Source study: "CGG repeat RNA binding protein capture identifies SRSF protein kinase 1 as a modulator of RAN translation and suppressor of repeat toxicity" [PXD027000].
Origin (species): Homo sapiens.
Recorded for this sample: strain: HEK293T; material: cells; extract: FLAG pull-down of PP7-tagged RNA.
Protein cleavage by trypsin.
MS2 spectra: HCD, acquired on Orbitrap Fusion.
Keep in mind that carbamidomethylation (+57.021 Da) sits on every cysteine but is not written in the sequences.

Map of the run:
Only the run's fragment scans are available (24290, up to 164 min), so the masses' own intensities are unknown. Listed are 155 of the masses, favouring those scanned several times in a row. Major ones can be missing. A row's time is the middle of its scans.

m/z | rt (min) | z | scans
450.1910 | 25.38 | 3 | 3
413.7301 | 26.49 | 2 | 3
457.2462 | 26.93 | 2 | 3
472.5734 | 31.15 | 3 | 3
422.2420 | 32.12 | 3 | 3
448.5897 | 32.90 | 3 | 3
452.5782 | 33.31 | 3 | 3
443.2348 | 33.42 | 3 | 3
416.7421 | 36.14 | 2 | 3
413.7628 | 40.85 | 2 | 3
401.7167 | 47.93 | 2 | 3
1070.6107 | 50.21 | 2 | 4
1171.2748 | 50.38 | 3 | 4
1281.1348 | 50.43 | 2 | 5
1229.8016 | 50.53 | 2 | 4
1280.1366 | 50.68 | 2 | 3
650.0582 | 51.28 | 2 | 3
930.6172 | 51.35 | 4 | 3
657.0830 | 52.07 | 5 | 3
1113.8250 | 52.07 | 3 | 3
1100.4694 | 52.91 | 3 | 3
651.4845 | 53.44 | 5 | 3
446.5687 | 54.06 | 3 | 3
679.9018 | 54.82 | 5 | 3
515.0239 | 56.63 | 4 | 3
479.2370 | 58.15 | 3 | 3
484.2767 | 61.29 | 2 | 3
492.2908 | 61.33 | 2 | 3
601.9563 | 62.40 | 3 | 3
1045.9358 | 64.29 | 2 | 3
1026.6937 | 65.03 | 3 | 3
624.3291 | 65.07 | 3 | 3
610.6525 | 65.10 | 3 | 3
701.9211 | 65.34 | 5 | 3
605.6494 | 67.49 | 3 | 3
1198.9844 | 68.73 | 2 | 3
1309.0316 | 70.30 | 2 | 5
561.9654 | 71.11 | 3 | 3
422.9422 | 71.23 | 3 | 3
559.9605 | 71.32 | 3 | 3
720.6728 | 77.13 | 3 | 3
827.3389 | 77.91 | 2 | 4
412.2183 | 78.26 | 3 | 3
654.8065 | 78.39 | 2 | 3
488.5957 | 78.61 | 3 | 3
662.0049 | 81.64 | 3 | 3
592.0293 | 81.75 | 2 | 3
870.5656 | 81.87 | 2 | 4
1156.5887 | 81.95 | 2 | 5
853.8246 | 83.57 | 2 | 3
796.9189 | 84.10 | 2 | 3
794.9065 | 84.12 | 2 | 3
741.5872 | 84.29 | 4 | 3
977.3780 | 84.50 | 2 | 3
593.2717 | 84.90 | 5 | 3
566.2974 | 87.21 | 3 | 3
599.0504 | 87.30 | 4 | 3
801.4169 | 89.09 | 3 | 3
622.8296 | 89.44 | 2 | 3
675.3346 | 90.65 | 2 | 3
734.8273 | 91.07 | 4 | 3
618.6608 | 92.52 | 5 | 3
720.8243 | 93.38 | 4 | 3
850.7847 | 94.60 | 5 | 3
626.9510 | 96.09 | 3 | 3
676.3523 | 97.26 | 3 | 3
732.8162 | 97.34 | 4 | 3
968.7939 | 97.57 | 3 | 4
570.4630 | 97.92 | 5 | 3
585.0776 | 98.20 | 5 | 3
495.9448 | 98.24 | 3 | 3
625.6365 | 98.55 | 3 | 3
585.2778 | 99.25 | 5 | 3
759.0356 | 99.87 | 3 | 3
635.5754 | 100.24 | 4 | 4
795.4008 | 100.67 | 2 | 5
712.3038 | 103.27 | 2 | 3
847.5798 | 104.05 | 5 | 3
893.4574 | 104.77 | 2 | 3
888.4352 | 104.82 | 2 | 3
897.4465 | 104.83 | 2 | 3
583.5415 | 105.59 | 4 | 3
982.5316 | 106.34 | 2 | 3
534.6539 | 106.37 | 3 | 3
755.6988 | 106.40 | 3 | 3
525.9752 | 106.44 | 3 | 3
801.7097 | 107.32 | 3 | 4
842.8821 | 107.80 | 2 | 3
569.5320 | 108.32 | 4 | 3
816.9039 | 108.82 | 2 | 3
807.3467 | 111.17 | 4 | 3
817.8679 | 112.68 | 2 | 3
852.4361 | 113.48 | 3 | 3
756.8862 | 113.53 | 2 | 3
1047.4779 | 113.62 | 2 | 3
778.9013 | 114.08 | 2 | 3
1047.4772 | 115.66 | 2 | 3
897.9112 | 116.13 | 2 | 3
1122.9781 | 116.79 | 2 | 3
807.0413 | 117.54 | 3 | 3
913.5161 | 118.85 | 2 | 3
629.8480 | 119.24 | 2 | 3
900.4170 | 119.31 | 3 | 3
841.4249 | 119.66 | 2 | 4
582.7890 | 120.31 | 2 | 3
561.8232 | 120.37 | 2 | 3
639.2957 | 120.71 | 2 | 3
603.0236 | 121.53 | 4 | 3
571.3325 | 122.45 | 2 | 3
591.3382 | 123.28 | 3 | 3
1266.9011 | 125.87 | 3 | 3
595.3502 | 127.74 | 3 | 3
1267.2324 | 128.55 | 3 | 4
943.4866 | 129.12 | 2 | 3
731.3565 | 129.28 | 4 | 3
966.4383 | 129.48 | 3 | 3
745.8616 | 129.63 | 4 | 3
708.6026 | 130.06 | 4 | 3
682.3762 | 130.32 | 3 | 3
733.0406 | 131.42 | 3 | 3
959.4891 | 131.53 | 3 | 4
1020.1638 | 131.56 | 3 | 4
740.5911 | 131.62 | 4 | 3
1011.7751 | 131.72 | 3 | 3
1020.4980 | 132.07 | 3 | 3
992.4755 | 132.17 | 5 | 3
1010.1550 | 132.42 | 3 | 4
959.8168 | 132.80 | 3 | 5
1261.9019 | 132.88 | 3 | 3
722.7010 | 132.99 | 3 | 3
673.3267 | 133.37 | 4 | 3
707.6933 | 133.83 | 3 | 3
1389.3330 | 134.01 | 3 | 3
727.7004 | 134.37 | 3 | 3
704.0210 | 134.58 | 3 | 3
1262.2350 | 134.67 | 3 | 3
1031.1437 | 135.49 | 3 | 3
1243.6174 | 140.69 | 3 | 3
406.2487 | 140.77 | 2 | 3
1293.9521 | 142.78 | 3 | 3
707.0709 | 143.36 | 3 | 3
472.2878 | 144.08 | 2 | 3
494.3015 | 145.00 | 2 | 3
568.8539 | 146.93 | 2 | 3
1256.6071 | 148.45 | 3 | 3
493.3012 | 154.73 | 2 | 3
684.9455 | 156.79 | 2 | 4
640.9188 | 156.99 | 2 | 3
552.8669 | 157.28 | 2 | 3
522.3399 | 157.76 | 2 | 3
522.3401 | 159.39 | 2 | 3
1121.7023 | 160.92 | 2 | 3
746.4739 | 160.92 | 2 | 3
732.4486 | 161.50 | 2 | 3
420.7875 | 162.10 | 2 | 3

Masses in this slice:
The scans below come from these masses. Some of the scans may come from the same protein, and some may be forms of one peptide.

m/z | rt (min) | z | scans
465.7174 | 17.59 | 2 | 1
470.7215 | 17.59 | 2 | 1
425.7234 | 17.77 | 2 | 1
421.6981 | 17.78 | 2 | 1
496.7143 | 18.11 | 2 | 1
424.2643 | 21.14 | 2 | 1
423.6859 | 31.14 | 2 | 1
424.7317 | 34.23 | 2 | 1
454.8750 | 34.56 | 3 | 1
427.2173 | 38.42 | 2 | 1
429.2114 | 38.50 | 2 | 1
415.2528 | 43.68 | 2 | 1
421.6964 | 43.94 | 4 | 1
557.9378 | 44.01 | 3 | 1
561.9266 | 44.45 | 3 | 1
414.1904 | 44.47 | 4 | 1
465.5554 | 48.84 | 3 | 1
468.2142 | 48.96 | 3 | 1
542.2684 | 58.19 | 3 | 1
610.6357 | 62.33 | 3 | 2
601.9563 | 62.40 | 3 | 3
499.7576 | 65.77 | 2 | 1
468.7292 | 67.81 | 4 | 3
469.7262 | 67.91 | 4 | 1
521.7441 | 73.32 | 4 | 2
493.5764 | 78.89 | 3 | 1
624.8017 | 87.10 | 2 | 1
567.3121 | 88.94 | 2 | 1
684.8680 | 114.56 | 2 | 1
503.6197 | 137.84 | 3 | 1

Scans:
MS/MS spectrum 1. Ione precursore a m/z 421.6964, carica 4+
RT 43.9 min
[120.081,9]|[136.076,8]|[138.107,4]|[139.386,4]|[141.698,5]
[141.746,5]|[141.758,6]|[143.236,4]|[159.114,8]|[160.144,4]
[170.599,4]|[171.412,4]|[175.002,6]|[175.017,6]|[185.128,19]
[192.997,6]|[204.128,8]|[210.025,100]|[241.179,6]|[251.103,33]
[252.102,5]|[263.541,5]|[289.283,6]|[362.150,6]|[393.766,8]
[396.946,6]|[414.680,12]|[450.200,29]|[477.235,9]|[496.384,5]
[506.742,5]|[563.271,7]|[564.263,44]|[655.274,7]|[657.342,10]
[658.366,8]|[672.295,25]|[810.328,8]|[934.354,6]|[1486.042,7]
Rank 1: FR[Label:13C(6)15N(4)]DQDLASCDR[Label:13C(6)15N(4)]DR[Label:13C(6)15N(4)]
Confidence in the match: highly likely, 90%
Protein: Putative RNA-binding protein Luc7-like 2 (LUC7L2, Q9Y383)
Peak identities:
[120.081,9] = Imm-F|[136.076,8] = n/a|[138.107,4] = n/a|[139.386,4] = n/a|[141.698,5] = n/a
[141.746,5] = n/a|[141.758,6] = n/a|[143.236,4] = n/a|[159.114,8] = n/a|[160.144,4] = n/a
[170.599,4] = n/a|[171.412,4] = n/a|[175.002,6] = n/a|[175.017,6] = n/a|[185.128,19] = y(1)
[192.997,6] = n/a|[204.128,8] = n/a|[210.025,100] = n/a|[241.179,6] = n/a|[251.103,33] = n/a
[252.102,5] = n/a|[263.541,5] = n/a|[289.283,6] = n/a|[362.150,6] = n/a|[393.766,8] = n/a
[396.946,6] = n/a|[414.680,12] = y(6)^2|[450.200,29] = y(7)^2|[477.235,9] = n/a|[496.384,5] = n/a
[506.742,5] = y(8)^2|[563.271,7] = n/a|[564.263,44] = n/a|[655.274,7] = b(5)-NH3|[657.342,10] = n/a
[658.366,8] = n/a|[672.295,25] = b(5)|[810.328,8] = n/a|[934.354,6] = n/a|[1486.042,7] = n/a

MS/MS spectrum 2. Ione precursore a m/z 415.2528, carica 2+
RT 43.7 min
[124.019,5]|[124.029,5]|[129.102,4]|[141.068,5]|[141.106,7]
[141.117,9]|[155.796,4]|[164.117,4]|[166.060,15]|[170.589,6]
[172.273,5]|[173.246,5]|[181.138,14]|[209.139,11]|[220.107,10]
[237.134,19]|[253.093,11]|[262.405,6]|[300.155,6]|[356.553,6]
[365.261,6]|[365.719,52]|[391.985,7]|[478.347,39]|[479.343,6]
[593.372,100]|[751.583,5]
Rank 1: VHDLALR[Label:13C(6)]
Confidence in the match: almost certain, 99%
Protein: Putative RNA-binding protein Luc7-like 2 (LUC7L2, Q9Y383)
Peak identities:
[124.019,5] = n/a|[124.029,5] = n/a|[129.102,4] = n/a|[141.068,5] = n/a|[141.106,7] = n/a
[141.117,9] = n/a|[155.796,4] = n/a|[164.117,4] = n/a|[166.060,15] = n/a|[170.589,6] = n/a
[172.273,5] = n/a|[173.246,5] = n/a|[181.138,14] = y(1)|[209.139,11] = a(2)|[220.107,10] = n/a
[237.134,19] = b(2)|[253.093,11] = HD internal|[262.405,6] = n/a|[300.155,6] = DLA internal|[356.553,6] = n/a
[365.261,6] = y(3)|[365.719,52] = y(6)^2|[391.985,7] = n/a|[478.347,39] = y(4)|[479.343,6] = n/a
[593.372,100] = y(5)|[751.583,5] = n/a

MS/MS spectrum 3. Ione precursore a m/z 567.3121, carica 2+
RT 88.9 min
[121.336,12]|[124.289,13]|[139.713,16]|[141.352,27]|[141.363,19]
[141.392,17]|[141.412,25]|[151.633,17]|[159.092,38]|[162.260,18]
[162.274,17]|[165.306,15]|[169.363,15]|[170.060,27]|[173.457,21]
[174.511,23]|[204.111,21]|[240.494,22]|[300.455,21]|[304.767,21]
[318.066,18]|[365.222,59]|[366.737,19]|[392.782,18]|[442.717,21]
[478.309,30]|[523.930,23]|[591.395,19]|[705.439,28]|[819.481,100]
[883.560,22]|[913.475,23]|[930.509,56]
Rank 1: WQNNLLPSR[Label:13C(6)]
Confidence in the match: almost certain, 99%
Protein: Small ribosomal subunit protein uS8 (RPS15A, P62244)
Peak identities:
[121.336,12] = n/a|[124.289,13] = n/a|[139.713,16] = n/a|[141.352,27] = n/a|[141.363,19] = n/a
[141.392,17] = n/a|[141.412,25] = n/a|[151.633,17] = n/a|[159.092,38] = Imm-W|[162.260,18] = n/a
[162.274,17] = n/a|[165.306,15] = n/a|[169.363,15] = n/a|[170.060,27] = n/a|[173.457,21] = n/a
[174.511,23] = n/a|[204.111,21] = n/a|[240.494,22] = n/a|[300.455,21] = n/a|[304.767,21] = n/a
[318.066,18] = n/a|[365.222,59] = y(3)|[366.737,19] = n/a|[392.782,18] = n/a|[442.717,21] = n/a
[478.309,30] = y(4)|[523.930,23] = n/a|[591.395,19] = y(5)|[705.439,28] = y(6)|[819.481,100] = y(7)
[883.560,22] = n/a|[913.475,23] = n/a|[930.509,56] = y(8)-NH3

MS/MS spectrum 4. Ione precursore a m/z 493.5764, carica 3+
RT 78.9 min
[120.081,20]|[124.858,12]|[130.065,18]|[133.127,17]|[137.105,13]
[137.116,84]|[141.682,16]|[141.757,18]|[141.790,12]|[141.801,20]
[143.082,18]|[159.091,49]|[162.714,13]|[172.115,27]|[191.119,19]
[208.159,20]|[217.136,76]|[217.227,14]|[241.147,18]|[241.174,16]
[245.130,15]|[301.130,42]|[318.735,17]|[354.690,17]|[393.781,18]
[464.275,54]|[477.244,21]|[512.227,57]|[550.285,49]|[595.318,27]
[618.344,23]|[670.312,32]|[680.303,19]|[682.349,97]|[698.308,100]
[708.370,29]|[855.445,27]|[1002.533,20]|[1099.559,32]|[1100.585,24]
Rank 1: HYGPGWVSMANAGK[Label:2H(4)]
Confidence in the match: almost certain, 99%
Protein: Peptidyl-prolyl cis-trans isomerase B (PPIB, P23284)
Peak identities:
[120.081,20] = n/a|[124.858,12] = n/a|[130.065,18] = n/a|[133.127,17] = y(1)-H2O|[137.105,13] = n/a
[137.116,84] = n/a|[141.682,16] = n/a|[141.757,18] = n/a|[141.790,12] = n/a|[141.801,20] = n/a
[143.082,18] = n/a|[159.091,49] = Imm-W|[162.714,13] = n/a|[172.115,27] = n/a|[191.119,19] = n/a
[208.159,20] = y(2)|[217.136,76] = n/a|[217.227,14] = n/a|[241.147,18] = n/a|[241.174,16] = n/a
[245.130,15] = n/a|[301.130,42] = b(2)|[318.735,17] = n/a|[354.690,17] = n/a|[393.781,18] = n/a
[464.275,54] = y(5)|[477.244,21] = n/a|[512.227,57] = b(5)|[550.285,49] = n/a|[595.318,27] = y(6)
[618.344,23] = n/a|[670.312,32] = a(6)|[680.303,19] = b(6)-H2O|[682.349,97] = y(7)|[698.308,100] = b(6)
[708.370,29] = n/a|[855.445,27] = n/a|[1002.533,20] = n/a|[1099.559,32] = n/a|[1100.585,24] = n/a

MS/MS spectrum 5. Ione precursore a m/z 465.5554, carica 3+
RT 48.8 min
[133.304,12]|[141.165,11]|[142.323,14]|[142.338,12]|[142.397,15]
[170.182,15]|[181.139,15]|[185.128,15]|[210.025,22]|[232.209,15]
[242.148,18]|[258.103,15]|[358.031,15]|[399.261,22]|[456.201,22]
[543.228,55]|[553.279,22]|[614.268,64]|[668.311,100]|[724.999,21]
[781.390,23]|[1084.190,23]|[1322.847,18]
Rank 1: FR[Label:13C(6)]DQDLASCDR[Label:13C(6)]
Confidence in the match: almost certain, 99%
Protein: Putative RNA-binding protein Luc7-like 2 (LUC7L2, Q9Y383)
Peak identities:
[133.304,12] = n/a|[141.165,11] = n/a|[142.323,14] = n/a|[142.338,12] = n/a|[142.397,15] = n/a
[170.182,15] = n/a|[181.139,15] = y(1)|[185.128,15] = LA internal|[210.025,22] = n/a|[232.209,15] = n/a
[242.148,18] = n/a|[258.103,15] = n/a|[358.031,15] = n/a|[399.261,22] = n/a|[456.201,22] = y(3)
[543.228,55] = y(4)|[553.279,22] = b(4)|[614.268,64] = y(5)|[668.311,100] = b(5)|[724.999,21] = n/a
[781.390,23] = b(6)|[1084.190,23] = n/a|[1322.847,18] = n/a

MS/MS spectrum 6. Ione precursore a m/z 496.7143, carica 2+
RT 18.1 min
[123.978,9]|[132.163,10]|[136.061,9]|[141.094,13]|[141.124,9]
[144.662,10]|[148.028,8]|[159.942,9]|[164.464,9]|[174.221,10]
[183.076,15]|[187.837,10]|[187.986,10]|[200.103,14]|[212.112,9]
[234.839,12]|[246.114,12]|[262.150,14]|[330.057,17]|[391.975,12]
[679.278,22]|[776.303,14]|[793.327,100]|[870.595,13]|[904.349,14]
Rank 1: AQNCQESR
Confidence in the match: highly likely, 90%
Protein: CWF19-like protein 2 (CWF19L2, Q2TBE0)
Peak identities:
[123.978,9] = n/a|[132.163,10] = n/a|[136.061,9] = n/a|[141.094,13] = n/a|[141.124,9] = n/a
[144.662,10] = n/a|[148.028,8] = n/a|[159.942,9] = n/a|[164.464,9] = n/a|[174.221,10] = n/a
[183.076,15] = b(2)-NH3|[187.837,10] = n/a|[187.986,10] = n/a|[200.103,14] = b(2)|[212.112,9] = n/a
[234.839,12] = n/a|[246.114,12] = n/a|[262.150,14] = y(2)|[330.057,17] = n/a|[391.975,12] = n/a
[679.278,22] = y(5)|[776.303,14] = y(6)-NH3|[793.327,100] = y(6)|[870.595,13] = n/a|[904.349,14] = y(7)-NH3

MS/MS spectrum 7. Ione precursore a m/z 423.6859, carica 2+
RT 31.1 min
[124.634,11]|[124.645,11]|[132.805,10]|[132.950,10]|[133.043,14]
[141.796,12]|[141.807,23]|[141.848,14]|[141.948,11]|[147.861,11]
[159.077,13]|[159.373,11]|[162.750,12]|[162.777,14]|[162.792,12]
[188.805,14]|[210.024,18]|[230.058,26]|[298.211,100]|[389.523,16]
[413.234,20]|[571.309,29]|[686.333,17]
Rank 1: CDSADLR[Label:13C(6)15N(4)]
Confidence in the match: almost certain, 99%
Protein: Bcl-2-associated transcription factor 1 (BCLAF1, Q9NYF8)
Peak identities:
[124.634,11] = n/a|[124.645,11] = n/a|[132.805,10] = n/a|[132.950,10] = n/a|[133.043,14] = a(1)
[141.796,12] = n/a|[141.807,23] = n/a|[141.848,14] = n/a|[141.948,11] = n/a|[147.861,11] = n/a
[159.077,13] = SA internal|[159.373,11] = n/a|[162.750,12] = n/a|[162.777,14] = n/a|[162.792,12] = n/a
[188.805,14] = n/a|[210.024,18] = n/a|[230.058,26] = n/a|[298.211,100] = y(2)|[389.523,16] = n/a
[413.234,20] = y(3)|[571.309,29] = y(5)|[686.333,17] = y(6)

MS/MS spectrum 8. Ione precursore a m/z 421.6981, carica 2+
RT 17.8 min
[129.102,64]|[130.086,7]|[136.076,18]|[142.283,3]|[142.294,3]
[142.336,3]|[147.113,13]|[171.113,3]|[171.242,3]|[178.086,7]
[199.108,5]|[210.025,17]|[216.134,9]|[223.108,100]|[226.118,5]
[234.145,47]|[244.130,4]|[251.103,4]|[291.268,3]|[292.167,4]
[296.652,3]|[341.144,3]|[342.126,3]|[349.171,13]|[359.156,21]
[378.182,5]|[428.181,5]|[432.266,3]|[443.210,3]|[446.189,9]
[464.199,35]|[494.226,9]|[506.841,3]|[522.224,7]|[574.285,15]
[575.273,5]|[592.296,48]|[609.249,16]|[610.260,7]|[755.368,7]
Rank 1: SYKDDSK
Confidence in the match: almost certain, 99%
Protein: Bcl-2-associated transcription factor 1 (BCLAF1, Q9NYF8)
Peak identities:
[129.102,64] = y(1)-H2O|[130.086,7] = y(1)-NH3|[136.076,18] = Imm-Y|[142.283,3] = n/a|[142.294,3] = n/a
[142.336,3] = n/a|[147.113,13] = y(1)|[171.113,3] = n/a|[171.242,3] = n/a|[178.086,7] = n/a
[199.108,5] = n/a|[210.025,17] = n/a|[216.134,9] = y(2)-H2O|[223.108,100] = a(2)|[226.118,5] = n/a
[234.145,47] = y(2)|[244.130,4] = KD internal|[251.103,4] = b(2)|[291.268,3] = n/a|[292.167,4] = YK internal
[296.652,3] = y(5)^2|[341.144,3] = n/a|[342.126,3] = n/a|[349.171,13] = y(3)|[359.156,21] = KDD internal
[378.182,5] = y(6)^2|[428.181,5] = n/a|[432.266,3] = n/a|[443.210,3] = n/a|[446.189,9] = y(4)-H2O
[464.199,35] = y(4)|[494.226,9] = b(4)|[506.841,3] = n/a|[522.224,7] = YKDD internal|[574.285,15] = y(5)-H2O
[575.273,5] = y(5)-NH3|[592.296,48] = y(5)|[609.249,16] = b(5)|[610.260,7] = n/a|[755.368,7] = y(6)

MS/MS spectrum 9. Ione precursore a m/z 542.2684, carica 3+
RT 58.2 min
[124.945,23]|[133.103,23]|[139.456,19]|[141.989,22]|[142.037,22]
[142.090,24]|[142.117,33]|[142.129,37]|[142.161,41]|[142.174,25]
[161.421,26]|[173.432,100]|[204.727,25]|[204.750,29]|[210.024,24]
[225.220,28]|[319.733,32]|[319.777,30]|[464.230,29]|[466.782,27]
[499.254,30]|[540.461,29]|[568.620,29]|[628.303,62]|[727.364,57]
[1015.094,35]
Rank 1: VEQLGAEGNVEESQK[Label:13C(6)15N(2)]
Confidence in the match: about even, 60%
Protein: Putative RNA-binding protein Luc7-like 2 (LUC7L2, Q9Y383), if the peptide is right
Peak identities:
[124.945,23] = n/a|[133.103,23] = n/a|[139.456,19] = n/a|[141.989,22] = n/a|[142.037,22] = n/a
[142.090,24] = n/a|[142.117,33] = n/a|[142.129,37] = n/a|[142.161,41] = n/a|[142.174,25] = n/a
[161.421,26] = n/a|[173.432,100] = n/a|[204.727,25] = n/a|[204.750,29] = n/a|[210.024,24] = n/a
[225.220,28] = n/a|[319.733,32] = n/a|[319.777,30] = n/a|[464.230,29] = n/a|[466.782,27] = n/a
[499.254,30] = y(4)|[540.461,29] = n/a|[568.620,29] = n/a|[628.303,62] = y(5)|[727.364,57] = b(7)
[1015.094,35] = n/a

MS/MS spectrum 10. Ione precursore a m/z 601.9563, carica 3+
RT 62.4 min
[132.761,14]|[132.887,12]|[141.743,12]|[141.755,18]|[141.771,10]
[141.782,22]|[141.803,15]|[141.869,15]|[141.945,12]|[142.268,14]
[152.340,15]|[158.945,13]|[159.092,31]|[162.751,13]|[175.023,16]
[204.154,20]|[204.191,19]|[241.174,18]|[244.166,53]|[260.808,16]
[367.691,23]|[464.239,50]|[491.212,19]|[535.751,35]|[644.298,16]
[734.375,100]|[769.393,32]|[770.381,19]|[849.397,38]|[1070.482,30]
Rank 1: RPKEEEWDPEYTPK
Confidence in the match: highly likely, 90%
Protein: Bcl-2-associated transcription factor 1 (BCLAF1, Q9NYF8)
Peak identities:
[132.761,14] = n/a|[132.887,12] = n/a|[141.743,12] = n/a|[141.755,18] = n/a|[141.771,10] = n/a
[141.782,22] = n/a|[141.803,15] = n/a|[141.869,15] = n/a|[141.945,12] = n/a|[142.268,14] = n/a
[152.340,15] = n/a|[158.945,13] = n/a|[159.092,31] = Imm-W|[162.751,13] = n/a|[175.023,16] = n/a
[204.154,20] = n/a|[204.191,19] = n/a|[241.174,18] = n/a|[244.166,53] = y(2)|[260.808,16] = n/a
[367.691,23] = y(6)^2|[464.239,50] = n/a|[491.212,19] = PEYT internal|[535.751,35] = b(8)^2|[644.298,16] = n/a
[734.375,100] = y(6)|[769.393,32] = b(6)|[770.381,19] = n/a|[849.397,38] = y(7)|[1070.482,30] = b(8)

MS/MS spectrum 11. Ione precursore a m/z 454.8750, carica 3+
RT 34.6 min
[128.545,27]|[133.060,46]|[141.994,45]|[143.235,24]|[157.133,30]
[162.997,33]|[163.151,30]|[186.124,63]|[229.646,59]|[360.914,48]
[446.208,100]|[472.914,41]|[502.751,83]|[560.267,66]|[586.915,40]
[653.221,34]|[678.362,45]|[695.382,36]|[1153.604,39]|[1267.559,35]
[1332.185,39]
Rank 1: DQDLASCDR[Label:13C(6)]DR[Label:13C(6)]
Confidence in the match: more likely than not, 80%
Protein: Putative RNA-binding protein Luc7-like 2 (LUC7L2, Q9Y383), if the peptide is right
Peak identities:
[128.545,27] = n/a|[133.060,46] = n/a|[141.994,45] = n/a|[143.235,24] = n/a|[157.133,30] = n/a
[162.997,33] = n/a|[163.151,30] = n/a|[186.124,63] = n/a|[229.646,59] = y(3)^2|[360.914,48] = n/a
[446.208,100] = y(7)^2|[472.914,41] = n/a|[502.751,83] = y(8)^2|[560.267,66] = y(9)^2|[586.915,40] = n/a
[653.221,34] = n/a|[678.362,45] = n/a|[695.382,36] = n/a|[1153.604,39] = n/a|[1267.559,35] = n/a
[1332.185,39] = n/a

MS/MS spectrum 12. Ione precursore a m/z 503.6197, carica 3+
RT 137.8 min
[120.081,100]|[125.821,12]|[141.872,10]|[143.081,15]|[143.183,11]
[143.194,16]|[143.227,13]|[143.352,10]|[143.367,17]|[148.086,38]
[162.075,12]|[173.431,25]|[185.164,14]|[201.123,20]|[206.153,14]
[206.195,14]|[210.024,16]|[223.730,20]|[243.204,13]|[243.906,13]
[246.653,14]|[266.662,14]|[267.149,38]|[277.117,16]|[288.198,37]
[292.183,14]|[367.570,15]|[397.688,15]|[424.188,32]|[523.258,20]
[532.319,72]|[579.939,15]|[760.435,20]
Rank 1: FFEVILIDPFHK[Label:2H(4)]
Confidence in the match: about even, 55%
Protein: Large ribosomal subunit protein eL15 (RPL15, P61313), if the peptide is right
Peak identities:
[120.081,100] = Imm-F|[125.821,12] = n/a|[141.872,10] = n/a|[143.081,15] = n/a|[143.183,11] = n/a
[143.194,16] = n/a|[143.227,13] = n/a|[143.352,10] = n/a|[143.367,17] = n/a|[148.086,38] = n/a
[162.075,12] = n/a|[173.431,25] = n/a|[185.164,14] = n/a|[201.123,20] = n/a|[206.153,14] = n/a
[206.195,14] = n/a|[210.024,16] = n/a|[223.730,20] = n/a|[243.204,13] = n/a|[243.906,13] = n/a
[246.653,14] = n/a|[266.662,14] = y(4)^2|[267.149,38] = a(2)|[277.117,16] = FE internal|[288.198,37] = y(2)
[292.183,14] = n/a|[367.570,15] = n/a|[397.688,15] = n/a|[424.188,32] = b(3)|[523.258,20] = b(4)
[532.319,72] = y(4)|[579.939,15] = n/a|[760.435,20] = y(6)

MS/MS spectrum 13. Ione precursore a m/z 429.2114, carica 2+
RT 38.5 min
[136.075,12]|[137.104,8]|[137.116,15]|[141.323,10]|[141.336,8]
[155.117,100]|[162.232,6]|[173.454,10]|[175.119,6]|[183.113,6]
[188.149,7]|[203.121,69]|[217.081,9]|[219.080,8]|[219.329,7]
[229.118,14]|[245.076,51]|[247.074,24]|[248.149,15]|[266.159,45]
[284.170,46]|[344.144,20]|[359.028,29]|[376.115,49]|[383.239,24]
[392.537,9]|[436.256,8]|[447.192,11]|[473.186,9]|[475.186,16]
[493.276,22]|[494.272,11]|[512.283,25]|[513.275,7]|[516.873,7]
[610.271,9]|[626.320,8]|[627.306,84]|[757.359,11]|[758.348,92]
Rank 1: VMDEVEK[Label:13C(6)15N(2)]
Confidence in the match: almost certain, 99%
Protein: Putative RNA-binding protein Luc7-like 2 (LUC7L2, Q9Y383)
Peak identities:
[136.075,12] = n/a|[137.104,8] = n/a|[137.116,15] = y(1)-H2O|[141.323,10] = n/a|[141.336,8] = n/a
[155.117,100] = n/a|[162.232,6] = n/a|[173.454,10] = n/a|[175.119,6] = n/a|[183.113,6] = n/a
[188.149,7] = n/a|[203.121,69] = a(2)|[217.081,9] = DE-CO internal|[219.080,8] = MD-CO internal|[219.329,7] = n/a
[229.118,14] = EV internal|[245.076,51] = DE internal|[247.074,24] = MD internal|[248.149,15] = n/a|[266.159,45] = y(2)-H2O
[284.170,46] = y(2)|[344.144,20] = DEV internal|[359.028,29] = n/a|[376.115,49] = MDE internal|[383.239,24] = y(3)
[392.537,9] = n/a|[436.256,8] = n/a|[447.192,11] = a(4)|[473.186,9] = DEVE internal|[475.186,16] = b(4)
[493.276,22] = n/a|[494.272,11] = y(4)-H2O|[512.283,25] = y(4)|[513.275,7] = n/a|[516.873,7] = n/a
[610.271,9] = n/a|[626.320,8] = n/a|[627.306,84] = y(5)|[757.359,11] = n/a|[758.348,92] = y(6)

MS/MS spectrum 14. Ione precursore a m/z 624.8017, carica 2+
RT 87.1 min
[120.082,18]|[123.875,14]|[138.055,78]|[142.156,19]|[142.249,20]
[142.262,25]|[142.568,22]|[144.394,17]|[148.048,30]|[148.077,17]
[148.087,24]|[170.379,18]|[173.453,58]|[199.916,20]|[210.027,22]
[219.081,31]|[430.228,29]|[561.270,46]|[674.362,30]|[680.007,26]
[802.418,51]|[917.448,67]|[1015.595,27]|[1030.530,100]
Rank 1: AM[Oxidation]LDQLMGTSR[Label:13C(6)15N(4)]
Confidence in the match: almost certain, 99%
Protein: Putative RNA-binding protein Luc7-like 2 (LUC7L2, Q9Y383)
Peak identities:
[120.082,18] = n/a|[123.875,14] = n/a|[138.055,78] = n/a|[142.156,19] = n/a|[142.249,20] = n/a
[142.262,25] = n/a|[142.568,22] = n/a|[144.394,17] = n/a|[148.048,30] = n/a|[148.077,17] = n/a
[148.087,24] = n/a|[170.379,18] = n/a|[173.453,58] = n/a|[199.916,20] = n/a|[210.027,22] = n/a
[219.081,31] = b(2)|[430.228,29] = y(4)|[561.270,46] = y(5)|[674.362,30] = y(6)|[680.007,26] = n/a
[802.418,51] = y(7)|[917.448,67] = y(8)|[1015.595,27] = n/a|[1030.530,100] = y(9)

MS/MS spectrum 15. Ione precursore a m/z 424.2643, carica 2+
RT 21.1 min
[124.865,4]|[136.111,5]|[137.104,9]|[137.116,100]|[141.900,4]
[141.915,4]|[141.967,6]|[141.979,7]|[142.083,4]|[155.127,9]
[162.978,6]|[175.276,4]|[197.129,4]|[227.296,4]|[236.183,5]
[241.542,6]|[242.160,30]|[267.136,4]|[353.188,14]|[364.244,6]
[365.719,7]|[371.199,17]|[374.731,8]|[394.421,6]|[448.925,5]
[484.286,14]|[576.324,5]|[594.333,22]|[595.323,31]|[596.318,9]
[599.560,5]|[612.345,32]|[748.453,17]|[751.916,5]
Rank 1: K[Label:13C(6)15N(2)]VGALESK[Label:13C(6)15N(2)]
Confidence in the match: more likely than not, 80%
Lower-ranked matches: VK[Label:13C(6)15N(2)]GALESK[Label:13C(6)15N(2)] (less likely, 15%)
Protein: Nuclear distribution protein nudE homolog 1 (NDE1, Q9NXR1) (or a close relative), if the peptide is right
Peak identities under the best match:
[124.865,4] = n/a|[136.111,5] = n/a|[137.104,9] = n/a|[137.116,100] = y(1)-H2O|[141.900,4] = n/a
[141.915,4] = n/a|[141.967,6] = n/a|[141.979,7] = n/a|[142.083,4] = n/a|[155.127,9] = y(1)
[162.978,6] = n/a|[175.276,4] = n/a|[197.129,4] = n/a|[227.296,4] = n/a|[236.183,5] = b(2)
[241.542,6] = n/a|[242.160,30] = y(2)|[267.136,4] = n/a|[353.188,14] = y(3)-H2O|[364.244,6] = b(4)
[365.719,7] = n/a|[371.199,17] = y(3)|[374.731,8] = n/a|[394.421,6] = n/a|[448.925,5] = n/a
[484.286,14] = y(4)|[576.324,5] = n/a|[594.333,22] = y(6)-H2O|[595.323,31] = y(6)-NH3|[596.318,9] = n/a
[599.560,5] = n/a|[612.345,32] = y(6)|[748.453,17] = n/a|[751.916,5] = n/a

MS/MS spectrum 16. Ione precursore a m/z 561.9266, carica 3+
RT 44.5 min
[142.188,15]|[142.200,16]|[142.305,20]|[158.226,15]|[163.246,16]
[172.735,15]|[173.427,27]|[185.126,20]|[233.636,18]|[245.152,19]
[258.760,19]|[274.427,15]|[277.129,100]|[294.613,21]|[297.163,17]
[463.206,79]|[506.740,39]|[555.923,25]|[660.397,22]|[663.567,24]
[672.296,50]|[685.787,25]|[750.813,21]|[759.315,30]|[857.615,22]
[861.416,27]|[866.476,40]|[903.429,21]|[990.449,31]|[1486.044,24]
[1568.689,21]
Same neutral mass as scan 1, at another charge. Shared peaks include that scan's b(5), y(1) and y(8)^2.
Rank 1: FR[Label:13C(6)15N(4)]DQDLASCDR[Label:13C(6)15N(4)]DR[Label:13C(6)15N(4)]
Confidence in the match: more likely than not, 75%
Protein: Putative RNA-binding protein Luc7-like 2 (LUC7L2, Q9Y383), if the peptide is right
Peak identities:
[142.188,15] = n/a|[142.200,16] = n/a|[142.305,20] = n/a|[158.226,15] = n/a|[163.246,16] = n/a
[172.735,15] = n/a|[173.427,27] = n/a|[185.126,20] = y(1)|[233.636,18] = y(3)^2|[245.152,19] = n/a
[258.760,19] = n/a|[274.427,15] = n/a|[277.129,100] = n/a|[294.613,21] = n/a|[297.163,17] = b(2)-NH3
[463.206,79] = n/a|[506.740,39] = y(8)^2|[555.923,25] = precursor-H2O^3|[660.397,22] = n/a|[663.567,24] = n/a
[672.296,50] = b(5)|[685.787,25] = y(11)^2|[750.813,21] = n/a|[759.315,30] = n/a|[857.615,22] = n/a
[861.416,27] = n/a|[866.476,40] = n/a|[903.429,21] = n/a|[990.449,31] = n/a|[1486.044,24] = n/a
[1568.689,21] = n/a

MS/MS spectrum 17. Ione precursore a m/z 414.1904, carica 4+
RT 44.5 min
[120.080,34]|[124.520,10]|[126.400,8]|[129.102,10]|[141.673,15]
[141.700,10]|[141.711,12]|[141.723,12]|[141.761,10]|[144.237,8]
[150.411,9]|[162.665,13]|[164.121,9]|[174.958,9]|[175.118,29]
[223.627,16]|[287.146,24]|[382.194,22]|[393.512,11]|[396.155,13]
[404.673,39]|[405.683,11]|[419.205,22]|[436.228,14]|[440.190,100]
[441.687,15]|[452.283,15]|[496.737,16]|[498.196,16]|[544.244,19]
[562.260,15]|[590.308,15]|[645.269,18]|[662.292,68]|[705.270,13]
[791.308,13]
Rank 1: FRDQDLASCDRDR
Confidence in the match: almost certain, 99%
Protein: Putative RNA-binding protein Luc7-like 2 (LUC7L2, Q9Y383)
Peak identities:
[120.080,34] = Imm-F|[124.520,10] = n/a|[126.400,8] = n/a|[129.102,10] = n/a|[141.673,15] = n/a
[141.700,10] = n/a|[141.711,12] = n/a|[141.723,12] = n/a|[141.761,10] = n/a|[144.237,8] = n/a
[150.411,9] = n/a|[162.665,13] = n/a|[164.121,9] = n/a|[174.958,9] = n/a|[175.118,29] = y(1)
[223.627,16] = y(3)^2|[287.146,24] = n/a|[382.194,22] = n/a|[393.512,11] = n/a|[396.155,13] = y(6)-NH3^2
[404.673,39] = y(6)^2|[405.683,11] = n/a|[419.205,22] = b(3)|[436.228,14] = n/a|[440.190,100] = y(7)^2
[441.687,15] = n/a|[452.283,15] = n/a|[496.737,16] = y(8)^2|[498.196,16] = n/a|[544.244,19] = y(4)-NH3
[562.260,15] = n/a|[590.308,15] = n/a|[645.269,18] = b(5)-NH3|[662.292,68] = b(5)|[705.270,13] = n/a
[791.308,13] = y(6)-NH3

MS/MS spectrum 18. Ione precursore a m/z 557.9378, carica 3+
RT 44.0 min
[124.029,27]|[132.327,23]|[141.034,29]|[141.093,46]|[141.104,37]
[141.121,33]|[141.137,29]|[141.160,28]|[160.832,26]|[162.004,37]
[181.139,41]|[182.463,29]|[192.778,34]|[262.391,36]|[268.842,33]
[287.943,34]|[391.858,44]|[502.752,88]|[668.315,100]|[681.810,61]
Rank 1: FR[Label:13C(6)]DQDLASCDR[Label:13C(6)]DR[Label:13C(6)]
Confidence in the match: about even, 60%
Protein: Putative RNA-binding protein Luc7-like 2 (LUC7L2, Q9Y383), if the peptide is right
Peak identities:
[124.029,27] = n/a|[132.327,23] = n/a|[141.034,29] = n/a|[141.093,46] = n/a|[141.104,37] = n/a
[141.121,33] = n/a|[141.137,29] = n/a|[141.160,28] = n/a|[160.832,26] = n/a|[162.004,37] = n/a
[181.139,41] = y(1)|[182.463,29] = n/a|[192.778,34] = n/a|[262.391,36] = n/a|[268.842,33] = n/a
[287.943,34] = n/a|[391.858,44] = n/a|[502.752,88] = y(8)^2|[668.315,100] = b(5)|[681.810,61] = y(11)^2

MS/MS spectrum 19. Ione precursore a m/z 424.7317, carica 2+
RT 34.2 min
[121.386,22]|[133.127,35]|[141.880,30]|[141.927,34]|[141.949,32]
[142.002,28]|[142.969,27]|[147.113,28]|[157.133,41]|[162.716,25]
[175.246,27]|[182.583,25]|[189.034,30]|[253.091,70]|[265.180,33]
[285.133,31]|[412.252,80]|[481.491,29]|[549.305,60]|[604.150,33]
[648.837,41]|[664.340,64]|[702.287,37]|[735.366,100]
Rank 1: LADHFGGK[Label:2H(4)]
Confidence in the match: almost certain, 99%
Protein: Putative RNA-binding protein Luc7-like 2 (LUC7L2, Q9Y383) (or a close relative)
Peak identities:
[121.386,22] = n/a|[133.127,35] = y(1)-H2O|[141.880,30] = n/a|[141.927,34] = n/a|[141.949,32] = n/a
[142.002,28] = n/a|[142.969,27] = n/a|[147.113,28] = n/a|[157.133,41] = a(2)|[162.716,25] = n/a
[175.246,27] = n/a|[182.583,25] = n/a|[189.034,30] = n/a|[253.091,70] = n/a|[265.180,33] = y(3)
[285.133,31] = n/a|[412.252,80] = y(4)|[481.491,29] = n/a|[549.305,60] = y(5)|[604.150,33] = n/a
[648.837,41] = n/a|[664.340,64] = y(6)|[702.287,37] = n/a|[735.366,100] = y(7)

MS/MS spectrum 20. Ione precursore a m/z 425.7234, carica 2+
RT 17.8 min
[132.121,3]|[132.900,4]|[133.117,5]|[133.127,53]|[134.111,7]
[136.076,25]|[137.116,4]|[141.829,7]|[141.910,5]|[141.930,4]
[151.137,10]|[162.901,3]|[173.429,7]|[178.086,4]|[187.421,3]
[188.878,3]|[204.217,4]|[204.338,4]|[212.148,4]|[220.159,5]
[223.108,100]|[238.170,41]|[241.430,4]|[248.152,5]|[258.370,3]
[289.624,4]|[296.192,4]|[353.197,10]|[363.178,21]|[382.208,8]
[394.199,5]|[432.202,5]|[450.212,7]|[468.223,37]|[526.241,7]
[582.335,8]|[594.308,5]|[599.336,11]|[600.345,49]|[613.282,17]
Rank 1: SYK[Label:2H(4)]DDSK[Label:2H(4)]
Confidence in the match: almost certain, 99%
Protein: Bcl-2-associated transcription factor 1 (BCLAF1, Q9NYF8)
Peak identities:
[132.121,3] = n/a|[132.900,4] = n/a|[133.117,5] = n/a|[133.127,53] = y(1)-H2O|[134.111,7] = y(1)-NH3
[136.076,25] = Imm-Y|[137.116,4] = n/a|[141.829,7] = n/a|[141.910,5] = n/a|[141.930,4] = n/a
[151.137,10] = y(1)|[162.901,3] = n/a|[173.429,7] = n/a|[178.086,4] = n/a|[187.421,3] = n/a
[188.878,3] = n/a|[204.217,4] = n/a|[204.338,4] = n/a|[212.148,4] = n/a|[220.159,5] = y(2)-H2O
[223.108,100] = a(2)|[238.170,41] = y(2)|[241.430,4] = n/a|[248.152,5] = n/a|[258.370,3] = n/a
[289.624,4] = n/a|[296.192,4] = YK[Label:2H(4)] internal|[353.197,10] = y(3)|[363.178,21] = n/a|[382.208,8] = y(6)^2
[394.199,5] = n/a|[432.202,5] = n/a|[450.212,7] = y(4)-H2O|[468.223,37] = y(4)|[526.241,7] = YK[Label:2H(4)]DD internal
[582.335,8] = y(5)-H2O|[594.308,5] = n/a|[599.336,11] = n/a|[600.345,49] = y(5)|[613.282,17] = b(5)

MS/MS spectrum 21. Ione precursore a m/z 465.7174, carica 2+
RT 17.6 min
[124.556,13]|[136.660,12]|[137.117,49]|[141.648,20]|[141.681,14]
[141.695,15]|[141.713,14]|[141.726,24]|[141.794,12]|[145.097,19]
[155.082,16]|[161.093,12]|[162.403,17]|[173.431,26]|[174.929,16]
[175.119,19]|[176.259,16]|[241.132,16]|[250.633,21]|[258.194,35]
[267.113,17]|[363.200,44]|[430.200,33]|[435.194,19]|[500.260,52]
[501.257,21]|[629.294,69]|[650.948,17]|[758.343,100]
Rank 1: ATEEHSTR
Confidence in the match: almost certain, 99%
Protein: Bcl-2-associated transcription factor 1 (BCLAF1, Q9NYF8)
Peak identities:
[124.556,13] = n/a|[136.660,12] = n/a|[137.117,49] = n/a|[141.648,20] = n/a|[141.681,14] = n/a
[141.695,15] = n/a|[141.713,14] = n/a|[141.726,24] = n/a|[141.794,12] = n/a|[145.097,19] = a(2)
[155.082,16] = b(2)-H2O|[161.093,12] = n/a|[162.403,17] = n/a|[173.431,26] = n/a|[174.929,16] = n/a
[175.119,19] = y(1)|[176.259,16] = n/a|[241.132,16] = n/a|[250.633,21] = y(4)^2|[258.194,35] = n/a
[267.113,17] = n/a|[363.200,44] = y(3)|[430.200,33] = y(7)^2|[435.194,19] = n/a|[500.260,52] = y(4)
[501.257,21] = n/a|[629.294,69] = y(5)|[650.948,17] = n/a|[758.343,100] = y(6)

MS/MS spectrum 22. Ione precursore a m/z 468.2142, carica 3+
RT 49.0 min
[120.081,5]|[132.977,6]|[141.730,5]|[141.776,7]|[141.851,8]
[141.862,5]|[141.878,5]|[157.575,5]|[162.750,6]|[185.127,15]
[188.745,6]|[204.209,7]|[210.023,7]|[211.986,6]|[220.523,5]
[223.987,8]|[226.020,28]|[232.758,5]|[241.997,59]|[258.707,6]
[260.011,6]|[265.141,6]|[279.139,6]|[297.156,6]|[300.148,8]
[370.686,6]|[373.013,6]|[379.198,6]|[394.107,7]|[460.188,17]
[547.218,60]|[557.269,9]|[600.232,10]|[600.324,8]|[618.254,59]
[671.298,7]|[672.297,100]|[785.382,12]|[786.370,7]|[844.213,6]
Rank 1: FR[Label:13C(6)15N(4)]DQDLASCDR[Label:13C(6)15N(4)]
Confidence in the match: almost certain, 99%
Protein: Putative RNA-binding protein Luc7-like 2 (LUC7L2, Q9Y383)
Peak identities:
[120.081,5] = Imm-F|[132.977,6] = n/a|[141.730,5] = n/a|[141.776,7] = n/a|[141.851,8] = n/a
[141.862,5] = n/a|[141.878,5] = n/a|[157.575,5] = n/a|[162.750,6] = n/a|[185.127,15] = y(1)
[188.745,6] = n/a|[204.209,7] = n/a|[210.023,7] = n/a|[211.986,6] = n/a|[220.523,5] = n/a
[223.987,8] = n/a|[226.020,28] = n/a|[232.758,5] = n/a|[241.997,59] = n/a|[258.707,6] = n/a
[260.011,6] = n/a|[265.141,6] = n/a|[279.139,6] = b(4)^2|[297.156,6] = b(2)-NH3|[300.148,8] = n/a
[370.686,6] = n/a|[373.013,6] = n/a|[379.198,6] = n/a|[394.107,7] = n/a|[460.188,17] = y(3)
[547.218,60] = y(4)|[557.269,9] = b(4)|[600.232,10] = n/a|[600.324,8] = n/a|[618.254,59] = y(5)
[671.298,7] = n/a|[672.297,100] = b(5)|[785.382,12] = b(6)|[786.370,7] = n/a|[844.213,6] = n/a

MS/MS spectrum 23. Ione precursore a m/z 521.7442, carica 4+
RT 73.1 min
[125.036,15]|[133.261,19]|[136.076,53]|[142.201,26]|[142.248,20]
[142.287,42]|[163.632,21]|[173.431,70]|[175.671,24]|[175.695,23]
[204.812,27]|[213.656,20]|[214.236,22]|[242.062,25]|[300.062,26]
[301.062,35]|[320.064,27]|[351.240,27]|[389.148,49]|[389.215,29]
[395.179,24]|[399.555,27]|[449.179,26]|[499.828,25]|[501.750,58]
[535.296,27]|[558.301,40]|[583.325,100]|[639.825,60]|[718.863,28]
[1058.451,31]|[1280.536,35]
Rank 1: VCEVCSAYLGLHDNDR[Label:13C(6)15N(4)]R[Label:13C(6)15N(4)]
Confidence in the match: highly likely, 90%
Protein: Putative RNA-binding protein Luc7-like 2 (LUC7L2, Q9Y383) (or a close relative)
Peak identities:
[125.036,15] = n/a|[133.261,19] = n/a|[136.076,53] = Imm-Y|[142.201,26] = n/a|[142.248,20] = n/a
[142.287,42] = n/a|[163.632,21] = n/a|[173.431,70] = n/a|[175.671,24] = n/a|[175.695,23] = n/a
[204.812,27] = n/a|[213.656,20] = n/a|[214.236,22] = n/a|[242.062,25] = n/a|[300.062,26] = n/a
[301.062,35] = n/a|[320.064,27] = n/a|[351.240,27] = y(2)|[389.148,49] = b(3)|[389.215,29] = n/a
[395.179,24] = n/a|[399.555,27] = n/a|[449.179,26] = n/a|[499.828,25] = n/a|[501.750,58] = y(8)^2
[535.296,27] = n/a|[558.301,40] = y(9)^2|[583.325,100] = n/a|[639.825,60] = y(10)^2|[718.863,28] = y(12)^2
[1058.451,31] = n/a|[1280.536,35] = n/a

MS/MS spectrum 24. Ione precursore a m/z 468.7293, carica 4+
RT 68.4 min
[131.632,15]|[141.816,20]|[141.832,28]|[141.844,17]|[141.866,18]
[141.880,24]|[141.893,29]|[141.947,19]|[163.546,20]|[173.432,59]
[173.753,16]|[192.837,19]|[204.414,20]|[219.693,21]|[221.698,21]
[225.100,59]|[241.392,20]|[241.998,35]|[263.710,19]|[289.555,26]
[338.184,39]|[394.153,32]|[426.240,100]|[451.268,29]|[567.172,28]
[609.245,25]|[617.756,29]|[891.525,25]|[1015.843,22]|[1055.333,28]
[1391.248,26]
Rank 1: SHLLNCCPHDVLSGTR[Label:13C(6)]
Confidence in the match: highly likely, 85%
Protein: Putative RNA-binding protein Luc7-like 2 (LUC7L2, Q9Y383)
Peak identities:
[131.632,15] = n/a|[141.816,20] = n/a|[141.832,28] = n/a|[141.844,17] = n/a|[141.866,18] = n/a
[141.880,24] = n/a|[141.893,29] = n/a|[141.947,19] = n/a|[163.546,20] = n/a|[173.432,59] = n/a
[173.753,16] = n/a|[192.837,19] = n/a|[204.414,20] = n/a|[219.693,21] = n/a|[221.698,21] = n/a
[225.100,59] = b(2)|[241.392,20] = n/a|[241.998,35] = n/a|[263.710,19] = n/a|[289.555,26] = n/a
[338.184,39] = b(3)|[394.153,32] = n/a|[426.240,100] = y(4)|[451.268,29] = b(4)|[567.172,28] = n/a
[609.245,25] = b(10)-NH3^2|[617.756,29] = b(10)^2|[891.525,25] = n/a|[1015.843,22] = n/a|[1055.333,28] = n/a
[1391.248,26] = n/a

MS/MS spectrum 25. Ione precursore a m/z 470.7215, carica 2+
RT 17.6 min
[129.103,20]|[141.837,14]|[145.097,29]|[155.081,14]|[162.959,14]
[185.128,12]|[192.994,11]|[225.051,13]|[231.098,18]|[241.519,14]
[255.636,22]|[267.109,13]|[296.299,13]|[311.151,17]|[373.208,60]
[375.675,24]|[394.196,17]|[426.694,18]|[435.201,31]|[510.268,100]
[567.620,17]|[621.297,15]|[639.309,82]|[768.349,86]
Compared with scan 21, the neutral mass is about 10.01 Da heavier. Shifted by that mass, divided by the ion's charge: scan 21's y(1) to 185.128, y(3) to 373.208, y(4) to 510.268, y(4)^2 to 255.636, y(5) to 639.309.
Rank 1: ATEEHSTR[Label:13C(6)15N(4)]
Confidence in the match: almost certain, 99%
Protein: Bcl-2-associated transcription factor 1 (BCLAF1, Q9NYF8)
Peak identities:
[129.103,20] = n/a|[141.837,14] = n/a|[145.097,29] = a(2)|[155.081,14] = b(2)-H2O|[162.959,14] = n/a
[185.128,12] = y(1)|[192.994,11] = n/a|[225.051,13] = n/a|[231.098,18] = TE internal|[241.519,14] = n/a
[255.636,22] = y(4)^2|[267.109,13] = EH internal|[296.299,13] = n/a|[311.151,17] = y(5)-H2O^2|[373.208,60] = y(3)
[375.675,24] = y(6)-H2O^2|[394.196,17] = n/a|[426.694,18] = y(7)-NH3^2|[435.201,31] = y(7)^2|[510.268,100] = y(4)
[567.620,17] = n/a|[621.297,15] = y(5)-H2O|[639.309,82] = y(5)|[768.349,86] = y(6)

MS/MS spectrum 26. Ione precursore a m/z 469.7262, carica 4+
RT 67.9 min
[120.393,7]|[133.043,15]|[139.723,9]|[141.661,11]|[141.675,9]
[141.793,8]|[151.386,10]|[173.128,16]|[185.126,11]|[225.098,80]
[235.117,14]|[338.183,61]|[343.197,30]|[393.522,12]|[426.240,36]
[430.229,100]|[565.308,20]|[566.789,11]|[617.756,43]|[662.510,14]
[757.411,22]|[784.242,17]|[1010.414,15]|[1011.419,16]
Against scan 24, the neutral mass is about 3.99 Da heavier. Shared peaks include that scan's b(2), b(3) and b(10)^2. Moved by the same mass: that scan's y(4) to 430.229.
Rank 1: SHLLNCCPHDVLSGTR[Label:13C(6)15N(4)]
Confidence in the match: almost certain, 99%
Protein: Putative RNA-binding protein Luc7-like 2 (LUC7L2, Q9Y383)
Peak identities:
[120.393,7] = n/a|[133.043,15] = Imm-C(cam)|[139.723,9] = n/a|[141.661,11] = n/a|[141.675,9] = n/a
[141.793,8] = n/a|[151.386,10] = n/a|[173.128,16] = n/a|[185.126,11] = y(1)|[225.098,80] = b(2)
[235.117,14] = PH internal|[338.183,61] = b(3)|[343.197,30] = y(3)|[393.522,12] = n/a|[426.240,36] = n/a
[430.229,100] = y(4)|[565.308,20] = b(5)|[566.789,11] = n/a|[617.756,43] = b(10)^2|[662.510,14] = n/a
[757.411,22] = y(7)|[784.242,17] = n/a|[1010.414,15] = n/a|[1011.419,16] = n/a

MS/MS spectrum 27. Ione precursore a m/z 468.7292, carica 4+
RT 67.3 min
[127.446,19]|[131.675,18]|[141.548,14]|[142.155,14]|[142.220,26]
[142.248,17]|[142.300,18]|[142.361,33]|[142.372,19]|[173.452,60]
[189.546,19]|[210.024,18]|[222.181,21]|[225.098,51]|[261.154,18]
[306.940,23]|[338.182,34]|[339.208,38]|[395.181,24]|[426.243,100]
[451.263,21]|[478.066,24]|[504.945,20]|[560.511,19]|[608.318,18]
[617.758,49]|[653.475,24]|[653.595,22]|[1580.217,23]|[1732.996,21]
Same precursor as scan 24. Shared peaks include that scan's b(2), b(3), b(4), b(10)^2 and y(4).
Rank 1: SHLLNCCPHDVLSGTR[Label:13C(6)]
Confidence in the match: highly likely, 90%
Protein: Putative RNA-binding protein Luc7-like 2 (LUC7L2, Q9Y383)
Peak identities:
[127.446,19] = n/a|[131.675,18] = n/a|[141.548,14] = n/a|[142.155,14] = n/a|[142.220,26] = n/a
[142.248,17] = n/a|[142.300,18] = n/a|[142.361,33] = n/a|[142.372,19] = n/a|[173.452,60] = n/a
[189.546,19] = n/a|[210.024,18] = n/a|[222.181,21] = n/a|[225.098,51] = b(2)|[261.154,18] = n/a
[306.940,23] = n/a|[338.182,34] = b(3)|[339.208,38] = y(3)|[395.181,24] = n/a|[426.243,100] = y(4)
[451.263,21] = b(4)|[478.066,24] = n/a|[504.945,20] = n/a|[560.511,19] = n/a|[608.318,18] = n/a
[617.758,49] = b(10)^2|[653.475,24] = n/a|[653.595,22] = n/a|[1580.217,23] = n/a|[1732.996,21] = n/a

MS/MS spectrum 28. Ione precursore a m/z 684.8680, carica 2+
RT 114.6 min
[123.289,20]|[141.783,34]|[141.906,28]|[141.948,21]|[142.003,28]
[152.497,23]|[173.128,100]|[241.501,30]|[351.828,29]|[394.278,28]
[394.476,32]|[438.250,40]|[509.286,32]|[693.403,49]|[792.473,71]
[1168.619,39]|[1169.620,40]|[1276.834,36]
Rank 1: TVDNFVALATGEK[Label:2H(4)]
Confidence in the match: highly likely, 90%
Protein: Peptidyl-prolyl cis-trans isomerase B (PPIB, P23284)
Peak identities:
[123.289,20] = n/a|[141.783,34] = n/a|[141.906,28] = n/a|[141.948,21] = n/a|[142.003,28] = n/a
[152.497,23] = n/a|[173.128,100] = a(2)|[241.501,30] = n/a|[351.828,29] = n/a|[394.278,28] = n/a
[394.476,32] = n/a|[438.250,40] = y(4)|[509.286,32] = y(5)|[693.403,49] = y(7)|[792.473,71] = y(8)
[1168.619,39] = y(11)|[1169.620,40] = y(11)+i|[1276.834,36] = n/a

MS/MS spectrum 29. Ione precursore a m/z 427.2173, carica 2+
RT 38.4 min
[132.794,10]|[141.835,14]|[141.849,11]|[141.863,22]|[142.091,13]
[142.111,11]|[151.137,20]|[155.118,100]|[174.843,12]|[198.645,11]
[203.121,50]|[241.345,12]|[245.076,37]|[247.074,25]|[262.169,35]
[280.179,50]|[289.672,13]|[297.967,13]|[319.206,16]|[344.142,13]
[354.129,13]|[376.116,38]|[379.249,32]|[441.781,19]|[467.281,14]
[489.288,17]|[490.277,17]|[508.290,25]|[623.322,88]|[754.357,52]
Relative to scan 13, this peptide measures about 3.99 Da lighter. Moved by the same mass: that scan's y(2) to 280.179, y(3) to 379.249, y(4) to 508.290, y(5) to 623.322, y(6) to 754.357.
Rank 1: VMDEVEK[Label:2H(4)]
Confidence in the match: almost certain, 99%
Protein: Putative RNA-binding protein Luc7-like 2 (LUC7L2, Q9Y383)
Peak identities:
[132.794,10] = n/a|[141.835,14] = n/a|[141.849,11] = n/a|[141.863,22] = n/a|[142.091,13] = n/a
[142.111,11] = n/a|[151.137,20] = y(1)|[155.118,100] = n/a|[174.843,12] = n/a|[198.645,11] = n/a
[203.121,50] = a(2)|[241.345,12] = n/a|[245.076,37] = DE internal|[247.074,25] = MD internal|[262.169,35] = y(2)-H2O
[280.179,50] = y(2)|[289.672,13] = n/a|[297.967,13] = n/a|[319.206,16] = n/a|[344.142,13] = DEV internal
[354.129,13] = n/a|[376.116,38] = MDE internal|[379.249,32] = y(3)|[441.781,19] = n/a|[467.281,14] = n/a
[489.288,17] = n/a|[490.277,17] = y(4)-H2O|[508.290,25] = y(4)|[623.322,88] = y(5)|[754.357,52] = y(6)

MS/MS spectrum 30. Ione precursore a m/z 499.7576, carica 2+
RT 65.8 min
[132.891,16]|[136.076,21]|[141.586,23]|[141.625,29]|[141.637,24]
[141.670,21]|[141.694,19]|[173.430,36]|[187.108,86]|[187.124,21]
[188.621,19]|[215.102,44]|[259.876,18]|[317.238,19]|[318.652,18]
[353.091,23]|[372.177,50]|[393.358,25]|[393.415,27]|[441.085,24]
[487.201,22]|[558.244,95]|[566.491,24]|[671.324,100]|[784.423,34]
Rank 1: DVIIADCGK[Label:13C(6)15N(2)]
Confidence in the match: almost certain, 99%
Protein: Peptidyl-prolyl cis-trans isomerase B (PPIB, P23284)
Peak identities:
[132.891,16] = n/a|[136.076,21] = n/a|[141.586,23] = n/a|[141.625,29] = n/a|[141.637,24] = n/a
[141.670,21] = n/a|[141.694,19] = n/a|[173.430,36] = n/a|[187.108,86] = a(2)|[187.124,21] = n/a
[188.621,19] = n/a|[215.102,44] = b(2)|[259.876,18] = n/a|[317.238,19] = n/a|[318.652,18] = n/a
[353.091,23] = n/a|[372.177,50] = y(3)|[393.358,25] = n/a|[393.415,27] = n/a|[441.085,24] = n/a
[487.201,22] = y(4)|[558.244,95] = y(5)|[566.491,24] = n/a|[671.324,100] = y(6)|[784.423,34] = y(7)

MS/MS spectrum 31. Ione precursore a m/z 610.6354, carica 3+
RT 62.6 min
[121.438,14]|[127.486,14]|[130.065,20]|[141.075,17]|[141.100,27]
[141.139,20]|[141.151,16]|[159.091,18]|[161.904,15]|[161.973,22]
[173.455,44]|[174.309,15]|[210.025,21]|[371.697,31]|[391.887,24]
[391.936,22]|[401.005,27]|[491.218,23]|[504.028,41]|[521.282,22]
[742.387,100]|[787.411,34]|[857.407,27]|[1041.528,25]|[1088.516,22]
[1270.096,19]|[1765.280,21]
Rank 1: R[Label:13C(6)15N(4)]PK[Label:13C(6)15N(2)]EEEWDPEYTPK[Label:13C(6)15N(2)]
Confidence in the match: about even, 60%
Protein: Bcl-2-associated transcription factor 1 (BCLAF1, Q9NYF8), if the peptide is right
Peak identities:
[121.438,14] = n/a|[127.486,14] = n/a|[130.065,20] = n/a|[141.075,17] = n/a|[141.100,27] = n/a
[141.139,20] = n/a|[141.151,16] = n/a|[159.091,18] = Imm-W|[161.904,15] = n/a|[161.973,22] = n/a
[173.455,44] = n/a|[174.309,15] = n/a|[210.025,21] = n/a|[371.697,31] = y(6)^2|[391.887,24] = n/a
[391.936,22] = n/a|[401.005,27] = n/a|[491.218,23] = PEYT internal|[504.028,41] = n/a|[521.282,22] = n/a
[742.387,100] = y(6)|[787.411,34] = b(6)|[857.407,27] = y(7)|[1041.528,25] = n/a|[1088.516,22] = b(8)
[1270.096,19] = n/a|[1765.280,21] = n/a

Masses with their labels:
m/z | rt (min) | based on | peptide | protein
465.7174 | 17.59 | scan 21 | ATEEHSTR | BCLAF1
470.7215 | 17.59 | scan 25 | ATEEHSTR[Label:13C(6)15N(4)] | BCLAF1
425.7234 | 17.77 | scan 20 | SYK[Label:2H(4)]DDSK[Label:2H(4)] | BCLAF1
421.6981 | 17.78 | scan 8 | SYKDDSK | BCLAF1
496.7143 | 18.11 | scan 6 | AQNCQESR | CWF19L2
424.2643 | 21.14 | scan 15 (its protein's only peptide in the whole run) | K[Label:13C(6)15N(2)]VGALESK[Label:13C(6)15N(2)] (uncertain) | NDE1 (or a close relative), if the peptide is right (rests on one peptide)
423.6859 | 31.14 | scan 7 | CDSADLR[Label:13C(6)15N(4)] | BCLAF1
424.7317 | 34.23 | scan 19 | LADHFGGK[Label:2H(4)] | LUC7L2 (or a close relative)
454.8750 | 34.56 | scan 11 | DQDLASCDR[Label:13C(6)]DR[Label:13C(6)] (uncertain) | LUC7L2, if the peptide is right
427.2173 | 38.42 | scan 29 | VMDEVEK[Label:2H(4)] | LUC7L2
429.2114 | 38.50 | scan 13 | VMDEVEK[Label:13C(6)15N(2)] | LUC7L2
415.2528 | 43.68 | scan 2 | VHDLALR[Label:13C(6)] | LUC7L2
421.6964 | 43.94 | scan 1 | FR[Label:13C(6)15N(4)]DQDLASCDR[Label:13C(6)15N(4)]DR[Label:13C(6)15N(4)] | LUC7L2
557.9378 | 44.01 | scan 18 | FR[Label:13C(6)]DQDLASCDR[Label:13C(6)]DR[Label:13C(6)] (uncertain) | LUC7L2, if the peptide is right
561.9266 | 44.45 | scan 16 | FR[Label:13C(6)15N(4)]DQDLASCDR[Label:13C(6)15N(4)]DR[Label:13C(6)15N(4)] (uncertain) | LUC7L2, if the peptide is right
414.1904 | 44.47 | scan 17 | FRDQDLASCDRDR | LUC7L2
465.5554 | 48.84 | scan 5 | FR[Label:13C(6)]DQDLASCDR[Label:13C(6)] | LUC7L2
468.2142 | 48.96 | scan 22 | FR[Label:13C(6)15N(4)]DQDLASCDR[Label:13C(6)15N(4)] | LUC7L2
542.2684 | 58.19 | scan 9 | VEQLGAEGNVEESQK[Label:13C(6)15N(2)] (uncertain) | LUC7L2, if the peptide is right
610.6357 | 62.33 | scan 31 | R[Label:13C(6)15N(4)]PK[Label:13C(6)15N(2)]EEEWDPEYTPK[Label:13C(6)15N(2)] (uncertain) | BCLAF1, if the peptide is right
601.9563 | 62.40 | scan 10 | RPKEEEWDPEYTPK | BCLAF1
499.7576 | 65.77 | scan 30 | DVIIADCGK[Label:13C(6)15N(2)] | PPIB
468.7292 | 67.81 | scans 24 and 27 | SHLLNCCPHDVLSGTR[Label:13C(6)] | LUC7L2
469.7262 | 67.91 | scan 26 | SHLLNCCPHDVLSGTR[Label:13C(6)15N(4)] | LUC7L2
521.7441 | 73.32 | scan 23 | VCEVCSAYLGLHDNDR[Label:13C(6)15N(4)]R[Label:13C(6)15N(4)] | LUC7L2 (or a close relative)
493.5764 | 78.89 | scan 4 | HYGPGWVSMANAGK[Label:2H(4)] | PPIB
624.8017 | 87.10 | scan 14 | AM[Oxidation]LDQLMGTSR[Label:13C(6)15N(4)] | LUC7L2
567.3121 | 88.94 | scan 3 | WQNNLLPSR[Label:13C(6)] | RPS15A
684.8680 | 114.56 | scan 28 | TVDNFVALATGEK[Label:2H(4)] | PPIB
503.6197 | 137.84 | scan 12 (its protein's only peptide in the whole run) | FFEVILIDPFHK[Label:2H(4)] (uncertain) | RPL15, if the peptide is right (rests on one peptide)

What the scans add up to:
- Scans 1, 2, 5, 13, 14, 17, 19, 22, 23, 24, 26, 27 and 29: 8 peptides of Putative RNA-binding protein Luc7-like 2 (LUC7L2, Q9Y383). These scans cover residues 9-19, 38-53, 62-68, 155-161, 189-213 and 340-352 of its 392 residues. 2 of the peptides could also come from a close relative. Scans 9, 11, 16 and 18 may belong here too.
- Scans 4, 28 and 30: 3 peptides of Peptidyl-prolyl cis-trans isomerase B (PPIB, P23284). These scans cover residues 72-84, 132-145 and 196-204 of its 216 residues.
- Scans 7, 8, 10, 20, 21 and 25: 4 peptides of Bcl-2-associated transcription factor 1 (BCLAF1, Q9NYF8). These scans cover residues 638-645, 688-694, 735-741 and 829-842 of its 920 residues. Scan 31 may belong here too.